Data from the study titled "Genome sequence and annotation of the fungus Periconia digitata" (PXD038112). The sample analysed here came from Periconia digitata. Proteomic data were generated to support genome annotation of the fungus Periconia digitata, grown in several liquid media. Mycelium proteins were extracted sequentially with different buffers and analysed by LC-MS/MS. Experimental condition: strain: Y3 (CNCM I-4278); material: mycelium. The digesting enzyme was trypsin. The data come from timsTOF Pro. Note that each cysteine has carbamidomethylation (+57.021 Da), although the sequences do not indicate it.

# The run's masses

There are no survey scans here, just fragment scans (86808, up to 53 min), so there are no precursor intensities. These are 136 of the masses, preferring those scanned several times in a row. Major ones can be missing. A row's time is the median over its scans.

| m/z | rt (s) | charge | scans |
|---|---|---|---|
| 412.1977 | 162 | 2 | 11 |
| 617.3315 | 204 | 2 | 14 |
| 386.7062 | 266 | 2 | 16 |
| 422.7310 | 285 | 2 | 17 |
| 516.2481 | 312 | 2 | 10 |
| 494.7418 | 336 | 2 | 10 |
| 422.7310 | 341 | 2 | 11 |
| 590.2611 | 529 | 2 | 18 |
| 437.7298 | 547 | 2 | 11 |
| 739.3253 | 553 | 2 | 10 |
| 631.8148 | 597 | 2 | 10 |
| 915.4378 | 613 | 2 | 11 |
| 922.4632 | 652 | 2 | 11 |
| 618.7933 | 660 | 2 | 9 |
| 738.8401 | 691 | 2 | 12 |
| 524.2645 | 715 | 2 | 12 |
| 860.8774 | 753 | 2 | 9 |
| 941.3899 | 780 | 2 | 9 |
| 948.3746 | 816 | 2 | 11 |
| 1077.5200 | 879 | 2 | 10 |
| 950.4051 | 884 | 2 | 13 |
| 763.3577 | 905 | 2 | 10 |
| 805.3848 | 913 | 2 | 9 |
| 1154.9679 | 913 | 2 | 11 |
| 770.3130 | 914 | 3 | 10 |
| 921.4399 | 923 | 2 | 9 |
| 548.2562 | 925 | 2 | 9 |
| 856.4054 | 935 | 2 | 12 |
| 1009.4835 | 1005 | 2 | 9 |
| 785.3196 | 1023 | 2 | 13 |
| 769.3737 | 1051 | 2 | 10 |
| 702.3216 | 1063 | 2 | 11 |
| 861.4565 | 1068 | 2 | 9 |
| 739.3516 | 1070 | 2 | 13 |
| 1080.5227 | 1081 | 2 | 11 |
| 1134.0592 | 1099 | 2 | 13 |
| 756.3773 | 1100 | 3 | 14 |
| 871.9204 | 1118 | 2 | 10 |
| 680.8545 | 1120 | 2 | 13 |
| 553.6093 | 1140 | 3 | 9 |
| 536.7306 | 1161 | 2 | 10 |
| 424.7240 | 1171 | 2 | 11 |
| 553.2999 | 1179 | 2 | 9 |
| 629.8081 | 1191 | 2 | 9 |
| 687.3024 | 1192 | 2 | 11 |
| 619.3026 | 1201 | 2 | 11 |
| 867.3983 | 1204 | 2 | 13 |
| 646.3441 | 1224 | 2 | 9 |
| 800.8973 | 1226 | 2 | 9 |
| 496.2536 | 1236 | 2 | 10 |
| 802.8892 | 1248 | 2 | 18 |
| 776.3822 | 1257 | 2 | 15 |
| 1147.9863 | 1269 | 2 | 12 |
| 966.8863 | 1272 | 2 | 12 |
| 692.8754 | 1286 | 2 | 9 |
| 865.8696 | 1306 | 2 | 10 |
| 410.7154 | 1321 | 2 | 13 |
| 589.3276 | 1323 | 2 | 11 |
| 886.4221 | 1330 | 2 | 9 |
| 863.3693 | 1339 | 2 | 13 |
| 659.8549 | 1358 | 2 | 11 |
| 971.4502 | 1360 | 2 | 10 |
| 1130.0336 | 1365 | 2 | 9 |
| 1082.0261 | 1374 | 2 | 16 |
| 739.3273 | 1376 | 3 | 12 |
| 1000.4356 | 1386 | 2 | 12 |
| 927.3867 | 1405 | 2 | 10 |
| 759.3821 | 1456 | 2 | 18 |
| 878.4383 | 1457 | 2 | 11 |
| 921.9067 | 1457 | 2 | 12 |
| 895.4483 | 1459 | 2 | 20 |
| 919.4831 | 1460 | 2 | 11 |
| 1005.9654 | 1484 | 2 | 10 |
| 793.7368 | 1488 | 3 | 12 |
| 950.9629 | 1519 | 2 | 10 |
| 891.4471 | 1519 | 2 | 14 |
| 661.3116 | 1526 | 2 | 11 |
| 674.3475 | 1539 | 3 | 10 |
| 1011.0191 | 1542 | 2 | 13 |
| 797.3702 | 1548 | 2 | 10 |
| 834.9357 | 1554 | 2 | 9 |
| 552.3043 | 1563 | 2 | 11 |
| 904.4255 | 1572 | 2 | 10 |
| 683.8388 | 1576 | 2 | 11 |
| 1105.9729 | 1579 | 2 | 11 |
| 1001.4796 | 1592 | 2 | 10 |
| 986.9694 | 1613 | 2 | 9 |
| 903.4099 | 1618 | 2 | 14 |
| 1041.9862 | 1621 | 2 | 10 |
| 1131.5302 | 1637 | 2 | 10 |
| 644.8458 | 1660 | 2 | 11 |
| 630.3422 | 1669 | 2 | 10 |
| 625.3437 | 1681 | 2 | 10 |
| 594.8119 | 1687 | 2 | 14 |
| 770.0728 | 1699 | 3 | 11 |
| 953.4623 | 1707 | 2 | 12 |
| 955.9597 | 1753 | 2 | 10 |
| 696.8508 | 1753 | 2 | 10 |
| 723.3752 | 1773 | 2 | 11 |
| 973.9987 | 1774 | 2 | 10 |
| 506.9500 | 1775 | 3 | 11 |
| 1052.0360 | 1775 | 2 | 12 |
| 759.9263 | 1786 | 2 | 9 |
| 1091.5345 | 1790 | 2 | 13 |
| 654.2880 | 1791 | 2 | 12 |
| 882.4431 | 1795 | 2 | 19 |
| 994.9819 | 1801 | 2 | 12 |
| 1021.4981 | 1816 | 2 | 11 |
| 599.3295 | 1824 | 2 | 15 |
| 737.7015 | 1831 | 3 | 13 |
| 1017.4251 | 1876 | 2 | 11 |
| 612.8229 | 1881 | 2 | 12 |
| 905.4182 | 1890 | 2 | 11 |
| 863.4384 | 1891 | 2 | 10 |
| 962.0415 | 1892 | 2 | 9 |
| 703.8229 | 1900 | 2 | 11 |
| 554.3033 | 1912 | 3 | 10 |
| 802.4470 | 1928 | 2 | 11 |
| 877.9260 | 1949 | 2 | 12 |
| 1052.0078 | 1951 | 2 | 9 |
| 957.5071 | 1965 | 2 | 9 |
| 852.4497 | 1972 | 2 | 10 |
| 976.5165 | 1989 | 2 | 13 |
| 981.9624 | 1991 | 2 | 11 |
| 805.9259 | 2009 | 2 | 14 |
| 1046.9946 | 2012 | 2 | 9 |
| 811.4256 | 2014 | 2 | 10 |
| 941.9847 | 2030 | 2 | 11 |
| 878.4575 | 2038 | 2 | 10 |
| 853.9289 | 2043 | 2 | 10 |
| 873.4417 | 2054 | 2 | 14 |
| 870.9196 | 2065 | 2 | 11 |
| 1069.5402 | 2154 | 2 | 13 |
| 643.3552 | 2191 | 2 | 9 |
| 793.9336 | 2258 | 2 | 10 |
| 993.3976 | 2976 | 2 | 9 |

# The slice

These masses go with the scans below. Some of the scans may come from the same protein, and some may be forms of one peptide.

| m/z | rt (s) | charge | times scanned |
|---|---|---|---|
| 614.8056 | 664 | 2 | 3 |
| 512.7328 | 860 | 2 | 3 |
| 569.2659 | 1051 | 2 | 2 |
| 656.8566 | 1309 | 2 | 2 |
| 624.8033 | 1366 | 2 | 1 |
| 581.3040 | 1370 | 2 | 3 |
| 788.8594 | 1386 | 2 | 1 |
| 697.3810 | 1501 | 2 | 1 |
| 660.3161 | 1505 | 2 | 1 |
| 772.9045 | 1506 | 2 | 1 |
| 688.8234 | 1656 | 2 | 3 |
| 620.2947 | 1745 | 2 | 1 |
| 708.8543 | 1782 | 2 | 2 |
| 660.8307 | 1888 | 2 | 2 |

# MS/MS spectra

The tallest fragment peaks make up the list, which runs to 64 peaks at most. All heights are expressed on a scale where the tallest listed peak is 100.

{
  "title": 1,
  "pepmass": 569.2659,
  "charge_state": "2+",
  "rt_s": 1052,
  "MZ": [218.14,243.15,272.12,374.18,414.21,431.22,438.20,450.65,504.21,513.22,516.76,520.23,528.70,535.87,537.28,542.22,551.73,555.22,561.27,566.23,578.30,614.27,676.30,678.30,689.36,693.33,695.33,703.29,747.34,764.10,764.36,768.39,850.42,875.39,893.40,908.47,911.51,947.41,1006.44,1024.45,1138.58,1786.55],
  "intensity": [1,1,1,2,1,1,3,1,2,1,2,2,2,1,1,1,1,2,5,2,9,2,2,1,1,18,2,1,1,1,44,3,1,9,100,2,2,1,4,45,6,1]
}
Ion assignments: 578.30 is y4, 693.33 is y5, 764.36 is y6, 893.40 is y7, 1024.45 is y8, 374.18 is b3, 414.21 is y3-NH3, 561.27 is y4-NH3, 676.30 is y5-NH3, 747.34 is y6-NH3, 875.39 is y7-H2O, 438.20 is y7-H2O++, 1006.44 is y8-H2O, 504.21 is y8-NH3++, 542.22 is b5-H2O
Leading candidate: IMEADFQQR (firm, 99%)

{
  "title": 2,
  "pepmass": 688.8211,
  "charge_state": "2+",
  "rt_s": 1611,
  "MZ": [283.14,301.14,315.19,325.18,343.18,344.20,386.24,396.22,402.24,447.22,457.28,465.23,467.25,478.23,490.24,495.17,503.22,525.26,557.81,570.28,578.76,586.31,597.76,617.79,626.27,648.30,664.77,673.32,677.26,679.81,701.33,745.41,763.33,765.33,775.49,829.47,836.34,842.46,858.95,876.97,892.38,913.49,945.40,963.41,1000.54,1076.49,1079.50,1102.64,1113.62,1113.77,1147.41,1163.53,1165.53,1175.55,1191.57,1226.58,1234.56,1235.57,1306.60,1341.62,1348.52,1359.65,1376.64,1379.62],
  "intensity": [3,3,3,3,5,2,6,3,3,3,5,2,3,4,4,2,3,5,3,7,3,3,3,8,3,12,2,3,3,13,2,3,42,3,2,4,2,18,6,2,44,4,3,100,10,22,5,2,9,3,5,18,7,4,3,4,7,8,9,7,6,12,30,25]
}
Ion assignments: 402.24 is y3, 648.30 is y5, 763.33 is y6, 892.38 is y7, 963.41 is y8, 1076.49 is y9, 1163.53 is y10, 1234.56 is y11, 617.79 is y11++, 301.14 is b4, 945.40 is y8-H2O, 283.14 is b4-H2O, 396.22 is b5-H2O, 679.81 is parent-H2O++, 1376.64 is parent, 1235.57 is y11 M+1
Leading candidate: AAASLAEDMDNLR (firm, 99%)

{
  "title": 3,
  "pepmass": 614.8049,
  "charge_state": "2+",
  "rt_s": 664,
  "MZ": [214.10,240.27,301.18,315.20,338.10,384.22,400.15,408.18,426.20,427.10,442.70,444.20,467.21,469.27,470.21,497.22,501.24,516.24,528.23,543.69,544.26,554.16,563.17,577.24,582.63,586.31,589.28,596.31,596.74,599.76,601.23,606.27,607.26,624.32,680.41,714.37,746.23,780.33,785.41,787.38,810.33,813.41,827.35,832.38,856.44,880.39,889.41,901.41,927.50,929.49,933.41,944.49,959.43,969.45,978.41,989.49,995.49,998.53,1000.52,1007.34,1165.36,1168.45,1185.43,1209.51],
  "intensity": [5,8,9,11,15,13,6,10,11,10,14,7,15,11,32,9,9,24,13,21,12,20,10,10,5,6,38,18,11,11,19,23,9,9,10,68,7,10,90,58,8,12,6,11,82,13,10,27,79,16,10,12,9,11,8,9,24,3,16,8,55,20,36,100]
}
Ion assignments: 301.18 is y3, 544.26 is y5, 714.37 is y7, 785.41 is y8, 856.44 is y9, 927.50 is y10, 998.53 is y11, 444.20 is b5, 813.41 is b9, 426.20 is b5-H2O, 596.31 is b7-H2O
Leading candidate: ETAAAAVAQDPGK (firm, 99%)

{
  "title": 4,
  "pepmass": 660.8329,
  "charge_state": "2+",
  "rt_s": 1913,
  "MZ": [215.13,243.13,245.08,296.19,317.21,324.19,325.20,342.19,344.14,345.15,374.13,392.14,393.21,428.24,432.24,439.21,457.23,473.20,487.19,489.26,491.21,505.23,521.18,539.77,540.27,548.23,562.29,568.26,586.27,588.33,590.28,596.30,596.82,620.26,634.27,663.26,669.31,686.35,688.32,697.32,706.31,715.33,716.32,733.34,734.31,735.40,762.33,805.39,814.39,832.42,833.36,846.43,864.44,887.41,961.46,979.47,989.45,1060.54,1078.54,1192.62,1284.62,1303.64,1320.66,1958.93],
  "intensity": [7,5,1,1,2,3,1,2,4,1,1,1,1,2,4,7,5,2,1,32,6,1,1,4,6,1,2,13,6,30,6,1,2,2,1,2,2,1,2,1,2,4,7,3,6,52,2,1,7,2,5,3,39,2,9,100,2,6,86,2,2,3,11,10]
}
Ion assignments: 317.21 is y3, 432.24 is y4, 489.26 is y5, 588.33 is y6, 735.40 is y7, 864.44 is y8, 979.47 is y9, 1078.54 is y10, 539.77 is y10++, 596.30 is y11++, 243.13 is b2, 342.19 is b3, 457.23 is b4, 586.27 is b5, 733.34 is b6, 832.42 is b7, 846.43 is y8-H2O, 961.46 is y9-H2O, 324.19 is b3-H2O, 439.21 is b4-H2O, 568.26 is b5-H2O, 715.33 is b6-H2O, 814.39 is b7-H2O, 215.13 is a2, 1320.66 is parent, 344.14 is internal-VDE, 374.13 is internal-DEF-H2O, 392.14 is internal-DEF, 491.21 is internal-VDEF
Leading candidate: EIVDEFVGDAVK (firm, 99%)

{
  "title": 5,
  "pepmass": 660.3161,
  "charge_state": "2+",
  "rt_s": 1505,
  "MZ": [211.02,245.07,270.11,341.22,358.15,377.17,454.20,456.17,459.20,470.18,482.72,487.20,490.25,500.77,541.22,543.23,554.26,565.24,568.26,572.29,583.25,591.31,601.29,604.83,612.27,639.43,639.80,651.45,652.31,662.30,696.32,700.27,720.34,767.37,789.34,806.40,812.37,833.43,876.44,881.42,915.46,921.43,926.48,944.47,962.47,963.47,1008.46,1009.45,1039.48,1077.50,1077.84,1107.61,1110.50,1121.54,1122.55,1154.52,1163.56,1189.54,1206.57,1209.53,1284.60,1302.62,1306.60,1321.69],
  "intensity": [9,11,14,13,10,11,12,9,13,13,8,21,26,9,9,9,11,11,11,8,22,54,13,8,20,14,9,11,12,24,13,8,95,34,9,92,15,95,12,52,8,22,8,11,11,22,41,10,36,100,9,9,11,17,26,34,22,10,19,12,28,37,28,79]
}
Ion assignments: 377.17 is y3, 490.25 is y4, 591.31 is y5, 720.34 is y6, 833.43 is y7, 962.47 is y8, 1077.50 is y9, 1206.57 is y10, 358.15 is b3, 487.20 is b4, 944.47 is y8-H2O, 1189.54 is y10-NH3, 812.37 is b7-H2O
Leading candidate: LEDELETISDR (firm, 99%)

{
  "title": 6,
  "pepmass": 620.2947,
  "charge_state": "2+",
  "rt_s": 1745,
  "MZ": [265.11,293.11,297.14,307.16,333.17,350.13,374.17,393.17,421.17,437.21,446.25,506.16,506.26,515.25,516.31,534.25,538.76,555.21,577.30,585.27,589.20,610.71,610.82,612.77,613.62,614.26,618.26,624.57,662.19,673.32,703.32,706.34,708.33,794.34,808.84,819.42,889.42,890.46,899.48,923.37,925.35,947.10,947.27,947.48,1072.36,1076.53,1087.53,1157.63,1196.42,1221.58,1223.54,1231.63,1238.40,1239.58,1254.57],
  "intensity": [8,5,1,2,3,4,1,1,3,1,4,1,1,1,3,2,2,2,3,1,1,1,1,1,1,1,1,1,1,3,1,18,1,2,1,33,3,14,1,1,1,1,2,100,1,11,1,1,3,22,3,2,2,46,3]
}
Ion assignments: 333.17 is y3, 446.25 is y4, 706.34 is y6, 819.42 is y7, 890.46 is y8, 947.48 is y9, 1076.53 is y10, 538.76 is y10++, 293.11 is b2, 350.13 is b3, 421.17 is b4, 534.25 is b5, 794.34 is b7, 265.11 is a2, 393.17 is a4, 506.26 is a5, 1239.58 is parent
Leading candidate: YEGALEMLGEK (firm, 99%)

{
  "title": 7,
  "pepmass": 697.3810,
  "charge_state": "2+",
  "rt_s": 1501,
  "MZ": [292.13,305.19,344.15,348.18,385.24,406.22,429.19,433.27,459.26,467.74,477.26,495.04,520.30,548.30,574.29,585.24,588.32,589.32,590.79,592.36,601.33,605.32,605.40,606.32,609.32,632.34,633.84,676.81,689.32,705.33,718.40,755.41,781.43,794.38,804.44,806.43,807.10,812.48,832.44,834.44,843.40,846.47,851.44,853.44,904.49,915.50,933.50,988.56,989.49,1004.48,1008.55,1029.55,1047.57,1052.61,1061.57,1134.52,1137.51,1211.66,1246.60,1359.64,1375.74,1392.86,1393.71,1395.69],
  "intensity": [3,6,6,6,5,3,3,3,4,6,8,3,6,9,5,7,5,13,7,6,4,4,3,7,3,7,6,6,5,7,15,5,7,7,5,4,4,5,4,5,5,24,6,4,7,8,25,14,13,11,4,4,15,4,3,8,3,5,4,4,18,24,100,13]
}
Ion assignments: 406.22 is y4, 477.26 is y5, 718.40 is y7, 846.47 is y8, 933.50 is y9, 605.32 is y11++, 348.18 is b3, 548.30 is b5, 804.44 is b7, 988.56 is b9, 459.26 is y5-H2O, 915.50 is y9-H2O, 1029.55 is y10-NH3, 632.34 is y12-NH3++, 520.30 is a5
Leading candidate: LAYLSQQLATSAK (firm, 99%)

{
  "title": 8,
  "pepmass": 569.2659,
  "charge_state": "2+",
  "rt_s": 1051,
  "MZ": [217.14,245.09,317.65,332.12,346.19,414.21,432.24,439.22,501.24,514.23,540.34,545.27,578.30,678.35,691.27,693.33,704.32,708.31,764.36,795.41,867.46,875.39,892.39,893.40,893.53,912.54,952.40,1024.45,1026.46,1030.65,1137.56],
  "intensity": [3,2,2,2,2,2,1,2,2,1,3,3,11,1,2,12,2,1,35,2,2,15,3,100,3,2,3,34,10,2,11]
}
Same precursor as scan 1 and at about the same time. Recurring here: that scan's y4, y5, y6, y7 and y8.
Ion assignments: 578.30 is y4, 693.33 is y5, 764.36 is y6, 893.40 is y7, 1024.45 is y8, 414.21 is y3-NH3, 875.39 is y7-H2O, 332.12 is internal-MEA
Leading candidate: IMEADFQQR (firm, 99%)

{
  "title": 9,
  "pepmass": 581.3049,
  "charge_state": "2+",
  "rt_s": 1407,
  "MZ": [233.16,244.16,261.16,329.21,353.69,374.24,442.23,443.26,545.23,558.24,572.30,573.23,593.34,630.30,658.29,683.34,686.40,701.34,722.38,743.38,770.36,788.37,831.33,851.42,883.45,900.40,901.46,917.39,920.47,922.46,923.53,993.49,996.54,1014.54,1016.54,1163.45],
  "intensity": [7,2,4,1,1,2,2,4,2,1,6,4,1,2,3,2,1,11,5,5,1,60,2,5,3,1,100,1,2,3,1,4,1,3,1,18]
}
Ion assignments: 244.16 is y2, 443.26 is y5, 572.30 is y6, 701.34 is y7, 788.37 is y8, 901.46 is y9, 1014.54 is y10, 261.16 is b2, 374.24 is b3, 683.34 is y7-H2O, 770.36 is y8-H2O, 883.45 is y9-H2O, 442.23 is y9-H2O++, 996.54 is y10-H2O, 233.16 is a2
Leading candidate: FILSEEAGAPK (firm, 99%)

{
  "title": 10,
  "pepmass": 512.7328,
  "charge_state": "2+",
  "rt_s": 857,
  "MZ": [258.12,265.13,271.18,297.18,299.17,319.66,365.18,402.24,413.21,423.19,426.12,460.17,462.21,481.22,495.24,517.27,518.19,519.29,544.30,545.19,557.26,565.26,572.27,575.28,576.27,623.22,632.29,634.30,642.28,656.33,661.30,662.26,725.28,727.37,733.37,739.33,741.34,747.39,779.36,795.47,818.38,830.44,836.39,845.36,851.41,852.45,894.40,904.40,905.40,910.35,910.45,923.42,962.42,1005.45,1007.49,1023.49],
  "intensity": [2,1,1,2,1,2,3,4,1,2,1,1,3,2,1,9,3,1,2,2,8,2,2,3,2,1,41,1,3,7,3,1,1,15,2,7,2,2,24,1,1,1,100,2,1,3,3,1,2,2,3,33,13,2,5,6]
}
Ion assignments: 402.24 is y3, 517.27 is y4, 632.29 is y5, 779.36 is y6, 836.39 is y7, 923.42 is y8, 462.21 is y8++, 623.22 is b6, 271.18 is y2-NH3, 818.38 is y7-H2O, 905.40 is y8-H2O
Leading candidate: TSGFDDNIR (firm, 99%)

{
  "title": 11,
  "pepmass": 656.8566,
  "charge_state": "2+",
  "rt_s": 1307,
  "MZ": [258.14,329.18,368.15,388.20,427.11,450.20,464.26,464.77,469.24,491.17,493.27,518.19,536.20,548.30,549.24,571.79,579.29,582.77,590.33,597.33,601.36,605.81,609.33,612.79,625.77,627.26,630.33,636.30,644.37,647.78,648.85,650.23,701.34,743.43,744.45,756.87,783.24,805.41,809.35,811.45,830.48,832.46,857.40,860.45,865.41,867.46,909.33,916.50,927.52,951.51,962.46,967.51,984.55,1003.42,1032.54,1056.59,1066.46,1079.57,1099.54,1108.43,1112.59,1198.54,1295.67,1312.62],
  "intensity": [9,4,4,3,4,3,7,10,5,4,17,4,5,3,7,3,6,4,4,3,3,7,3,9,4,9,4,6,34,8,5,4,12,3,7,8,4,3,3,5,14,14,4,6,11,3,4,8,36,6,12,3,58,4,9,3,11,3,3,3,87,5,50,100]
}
Ion assignments: 644.37 is y5, 743.43 is y6, 830.48 is y7, 927.52 is y8, 464.26 is y8++, 984.55 is y9, 1112.59 is y11, 258.14 is b3, 329.18 is b4, 967.51 is y9-NH3, 548.30 is y11-NH3++, 597.33 is y12-H2O++
Leading candidate: TVGAGPSVQLVER (firm, 99%)

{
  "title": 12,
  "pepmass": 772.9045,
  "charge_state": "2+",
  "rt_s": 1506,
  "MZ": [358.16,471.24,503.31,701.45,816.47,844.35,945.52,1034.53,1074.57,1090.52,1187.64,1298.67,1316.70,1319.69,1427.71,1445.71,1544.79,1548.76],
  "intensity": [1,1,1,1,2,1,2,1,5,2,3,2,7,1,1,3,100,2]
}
Ion assignments: 503.31 is y4, 701.45 is y6, 816.47 is y7, 945.52 is y8, 1074.57 is y9, 1187.64 is y10, 1316.70 is y11, 1445.71 is y12, 358.16 is b3, 471.24 is b4, 844.35 is b7, 1298.67 is y11-H2O, 1427.71 is y12-H2O, 1544.79 is parent
Leading candidate: VEELEEDVVDLKK (firm, 99%)

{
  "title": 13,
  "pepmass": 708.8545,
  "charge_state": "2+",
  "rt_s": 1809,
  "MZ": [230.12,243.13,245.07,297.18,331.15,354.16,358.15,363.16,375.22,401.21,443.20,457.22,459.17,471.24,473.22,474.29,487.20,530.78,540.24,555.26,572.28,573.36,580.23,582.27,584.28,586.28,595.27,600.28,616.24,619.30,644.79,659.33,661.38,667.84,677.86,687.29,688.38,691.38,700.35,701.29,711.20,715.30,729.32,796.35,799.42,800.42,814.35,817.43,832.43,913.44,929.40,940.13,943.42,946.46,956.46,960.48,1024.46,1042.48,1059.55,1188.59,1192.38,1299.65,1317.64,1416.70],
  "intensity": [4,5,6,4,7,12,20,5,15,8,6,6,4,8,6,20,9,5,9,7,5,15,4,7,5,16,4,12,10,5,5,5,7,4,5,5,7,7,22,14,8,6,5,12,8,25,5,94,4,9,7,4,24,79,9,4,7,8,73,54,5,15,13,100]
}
Relative to scan 12, this peptide measures about 128.10 Da lighter. The peaks in common include scan 12's b3 and b4. Shifted by that mass: that scan's y4 to 375.22 (y3 here), y6 to 573.36 (y5 here), y7 to 688.38 (y6 here), y8 to 817.43 (y7 here), y9 to 946.46 (y8 here).
Ion assignments: 375.22 is y3, 474.29 is y4, 573.36 is y5, 688.38 is y6, 817.43 is y7, 946.46 is y8, 1059.55 is y9, 1188.59 is y10, 1317.64 is y11, 659.33 is y11++, 358.15 is b3, 471.24 is b4, 600.28 is b5, 729.32 is b6, 943.42 is b8, 1042.48 is b9, 799.42 is y7-H2O, 800.42 is y7-NH3, 586.28 is y10-NH3++, 1299.65 is y11-H2O, 582.27 is b5-H2O, 1024.46 is b9-H2O, 700.35 is parent-NH3++, 1416.70 is parent, 245.07 is internal-ED, 487.20 is internal-LEED
Leading candidate: VEELEEDVVDLK (firm, 99%)

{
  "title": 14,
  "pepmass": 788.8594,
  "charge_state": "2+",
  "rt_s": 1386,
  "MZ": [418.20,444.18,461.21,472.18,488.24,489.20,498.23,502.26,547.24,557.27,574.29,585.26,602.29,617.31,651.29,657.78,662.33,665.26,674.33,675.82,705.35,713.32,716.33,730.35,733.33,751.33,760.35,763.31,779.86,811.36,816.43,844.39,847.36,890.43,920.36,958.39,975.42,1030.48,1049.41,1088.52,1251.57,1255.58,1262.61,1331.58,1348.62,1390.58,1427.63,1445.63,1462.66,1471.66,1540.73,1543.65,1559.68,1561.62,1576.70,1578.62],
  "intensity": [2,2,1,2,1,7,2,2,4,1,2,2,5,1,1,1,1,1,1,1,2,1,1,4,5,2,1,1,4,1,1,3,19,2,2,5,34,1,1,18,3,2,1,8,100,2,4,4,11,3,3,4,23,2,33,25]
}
Ion assignments: 418.20 is y3, 547.24 is y4, 733.33 is y5, 847.36 is y6, 975.42 is y7, 1088.52 is y8, 1251.57 is y9, 1348.62 is y10, 1462.66 is y11, 489.20 is b4, 602.29 is b5, 730.35 is b6, 844.39 is b7, 1030.48 is b8, 958.39 is y7-NH3, 1331.58 is y10-NH3, 1445.63 is y11-NH3, 472.18 is b4-NH3, 585.26 is b5-NH3, 713.32 is b6-NH3, 574.29 is a5, 779.86 is parent-H2O++, 1576.70 is parent
Leading candidate: NNPYIQNWEENR (firm, 99%)

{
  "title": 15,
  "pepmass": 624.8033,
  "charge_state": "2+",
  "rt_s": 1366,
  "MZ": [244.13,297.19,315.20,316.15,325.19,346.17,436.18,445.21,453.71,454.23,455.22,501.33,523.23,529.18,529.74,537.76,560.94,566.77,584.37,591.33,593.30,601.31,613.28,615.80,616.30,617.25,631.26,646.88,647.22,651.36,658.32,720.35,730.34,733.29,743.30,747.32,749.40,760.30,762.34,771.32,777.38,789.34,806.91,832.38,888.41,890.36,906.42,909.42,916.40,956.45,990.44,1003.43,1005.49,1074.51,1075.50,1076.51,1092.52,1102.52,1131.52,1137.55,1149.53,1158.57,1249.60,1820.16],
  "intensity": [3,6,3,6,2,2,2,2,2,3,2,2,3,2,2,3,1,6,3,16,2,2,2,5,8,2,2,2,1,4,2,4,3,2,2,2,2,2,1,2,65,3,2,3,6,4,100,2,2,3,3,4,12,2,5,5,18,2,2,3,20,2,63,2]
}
Ion assignments: 720.35 is y6, 777.38 is y7, 906.42 is y8, 453.71 is y8++, 1005.49 is y9, 1092.52 is y10, 1149.53 is y11, 244.13 is b3, 789.34 is b8, 1102.52 is b11, 888.41 is y8-H2O, 1074.51 is y10-H2O, 1075.50 is y10-NH3, 537.76 is y10-H2O++, 1131.52 is y11-H2O, 566.77 is y11-NH3++, 454.23 is b5-H2O, 771.32 is b8-H2O, 615.80 is parent-H2O++, 616.30 is parent-NH3++, 316.15 is internal-SVE, 445.21 is internal-MAEL, 1076.51 is y10-NH3 M+1
Leading candidate: VGSVEGEMAELK (firm, 99%)

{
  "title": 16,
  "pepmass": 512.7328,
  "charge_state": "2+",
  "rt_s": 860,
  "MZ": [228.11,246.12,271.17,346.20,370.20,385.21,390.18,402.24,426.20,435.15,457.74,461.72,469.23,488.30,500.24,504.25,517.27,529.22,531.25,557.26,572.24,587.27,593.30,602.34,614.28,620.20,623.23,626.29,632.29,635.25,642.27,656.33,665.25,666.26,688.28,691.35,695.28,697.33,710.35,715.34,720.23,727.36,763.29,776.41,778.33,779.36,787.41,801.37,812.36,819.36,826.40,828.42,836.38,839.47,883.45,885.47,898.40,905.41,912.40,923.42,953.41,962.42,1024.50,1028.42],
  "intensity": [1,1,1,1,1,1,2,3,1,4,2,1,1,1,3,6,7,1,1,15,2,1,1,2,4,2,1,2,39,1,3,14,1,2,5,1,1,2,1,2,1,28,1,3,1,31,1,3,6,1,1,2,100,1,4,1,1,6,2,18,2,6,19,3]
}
Same precursor as scan 10 and at about the same time. Recurring here: scan 10's b6, y3, y4, y5, y6, y7 and y8.
Ion assignments: 402.24 is y3, 517.27 is y4, 632.29 is y5, 779.36 is y6, 390.18 is y6++, 836.38 is y7, 923.42 is y8, 623.23 is b6, 271.17 is y2-NH3, 385.21 is y3-NH3, 500.24 is y4-NH3, 614.28 is y5-H2O, 819.36 is y7-NH3, 905.41 is y8-H2O
Leading candidate: TSGFDDNIR (firm, 99%)

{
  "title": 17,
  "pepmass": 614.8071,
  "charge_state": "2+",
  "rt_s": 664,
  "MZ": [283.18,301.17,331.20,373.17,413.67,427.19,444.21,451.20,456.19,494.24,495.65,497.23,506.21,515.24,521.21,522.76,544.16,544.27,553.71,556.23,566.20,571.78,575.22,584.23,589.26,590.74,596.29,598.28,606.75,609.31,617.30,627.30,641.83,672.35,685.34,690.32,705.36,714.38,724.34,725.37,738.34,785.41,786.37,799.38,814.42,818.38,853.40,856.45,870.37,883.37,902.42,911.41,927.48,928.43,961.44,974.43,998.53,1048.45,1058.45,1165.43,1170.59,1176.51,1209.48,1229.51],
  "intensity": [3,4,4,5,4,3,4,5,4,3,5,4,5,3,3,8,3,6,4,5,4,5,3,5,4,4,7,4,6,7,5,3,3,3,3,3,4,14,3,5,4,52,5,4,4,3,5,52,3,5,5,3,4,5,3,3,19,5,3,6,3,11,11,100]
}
Same precursor as scan 3 and at about the same time. Shared peaks include scan 3's b5, y5, y7, y8, y9, y10 and y11.
Ion assignments: 544.27 is y5, 714.38 is y7, 785.41 is y8, 856.45 is y9, 927.48 is y10, 998.53 is y11, 373.17 is b4, 444.21 is b5, 515.24 is b6, 685.34 is b8, 928.43 is b10, 598.28 is y6-NH3, 497.23 is b6-H2O, 911.41 is b10-NH3
Leading candidate: ETAAAAVAQDPGK (firm, 99%)

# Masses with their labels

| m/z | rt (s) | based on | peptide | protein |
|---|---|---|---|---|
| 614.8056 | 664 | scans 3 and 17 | ETAAAAVAQDPGK | TATA element modulatory factor 1 TATA binding domain-containing protein (A0A9W4UH64) |
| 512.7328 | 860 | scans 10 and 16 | TSGFDDNIR | Nitronate monooxygenase domain-containing protein (A0A9W4UM75) |
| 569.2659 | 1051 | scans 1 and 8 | IMEADFQQR | TATA element modulatory factor 1 TATA binding domain-containing protein (A0A9W4UH64) |
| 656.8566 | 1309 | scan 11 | TVGAGPSVQLVER | TATA element modulatory factor 1 TATA binding domain-containing protein (A0A9W4UH64) |
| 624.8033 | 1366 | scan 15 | VGSVEGEMAELK | TATA element modulatory factor 1 TATA binding domain-containing protein (A0A9W4UH64) |
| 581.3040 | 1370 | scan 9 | FILSEEAGAPK | Nitronate monooxygenase domain-containing protein (A0A9W4UM75) |
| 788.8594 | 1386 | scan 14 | NNPYIQNWEENR | Nitronate monooxygenase domain-containing protein (A0A9W4UM75) |
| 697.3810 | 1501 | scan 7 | LAYLSQQLATSAK | TATA element modulatory factor 1 TATA binding domain-containing protein (A0A9W4UH64) |
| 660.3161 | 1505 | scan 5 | LEDELETISDR | TATA element modulatory factor 1 TATA binding domain-containing protein (A0A9W4UH64) |
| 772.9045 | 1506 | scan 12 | VEELEEDVVDLKK | TATA element modulatory factor 1 TATA binding domain-containing protein (A0A9W4UH64) |
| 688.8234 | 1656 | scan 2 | AAASLAEDMDNLR | TATA element modulatory factor 1 TATA binding domain-containing protein (A0A9W4UH64) |
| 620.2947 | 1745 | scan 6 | YEGALEMLGEK | TATA element modulatory factor 1 TATA binding domain-containing protein (A0A9W4UH64) |
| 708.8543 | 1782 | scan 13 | VEELEEDVVDLK | TATA element modulatory factor 1 TATA binding domain-containing protein (A0A9W4UH64) |
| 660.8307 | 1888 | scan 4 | EIVDEFVGDAVK | Nitronate monooxygenase domain-containing protein (A0A9W4UM75) |

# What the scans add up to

- Scans 1, 2, 3, 5, 6, 7, 8, 11, 12, 13, 15 and 17: 10 peptides of TATA element modulatory factor 1 TATA binding domain-containing protein (PDIGIT_LOCUS7282, A0A9W4UH64). These scans cover residues 38-50, 258-270, 418-430, 558-568, 610-618, 768-780, 830-841, 844-854 and 858-870 of its 880 residues.
- Scans 4, 9, 10, 14 and 16: 4 peptides of Nitronate monooxygenase domain-containing protein (PDIGIT_LOCUS10700, A0A9W4UM75). These scans cover residues 228-238, 246-254, 267-278 and 332-343 of its 358 residues.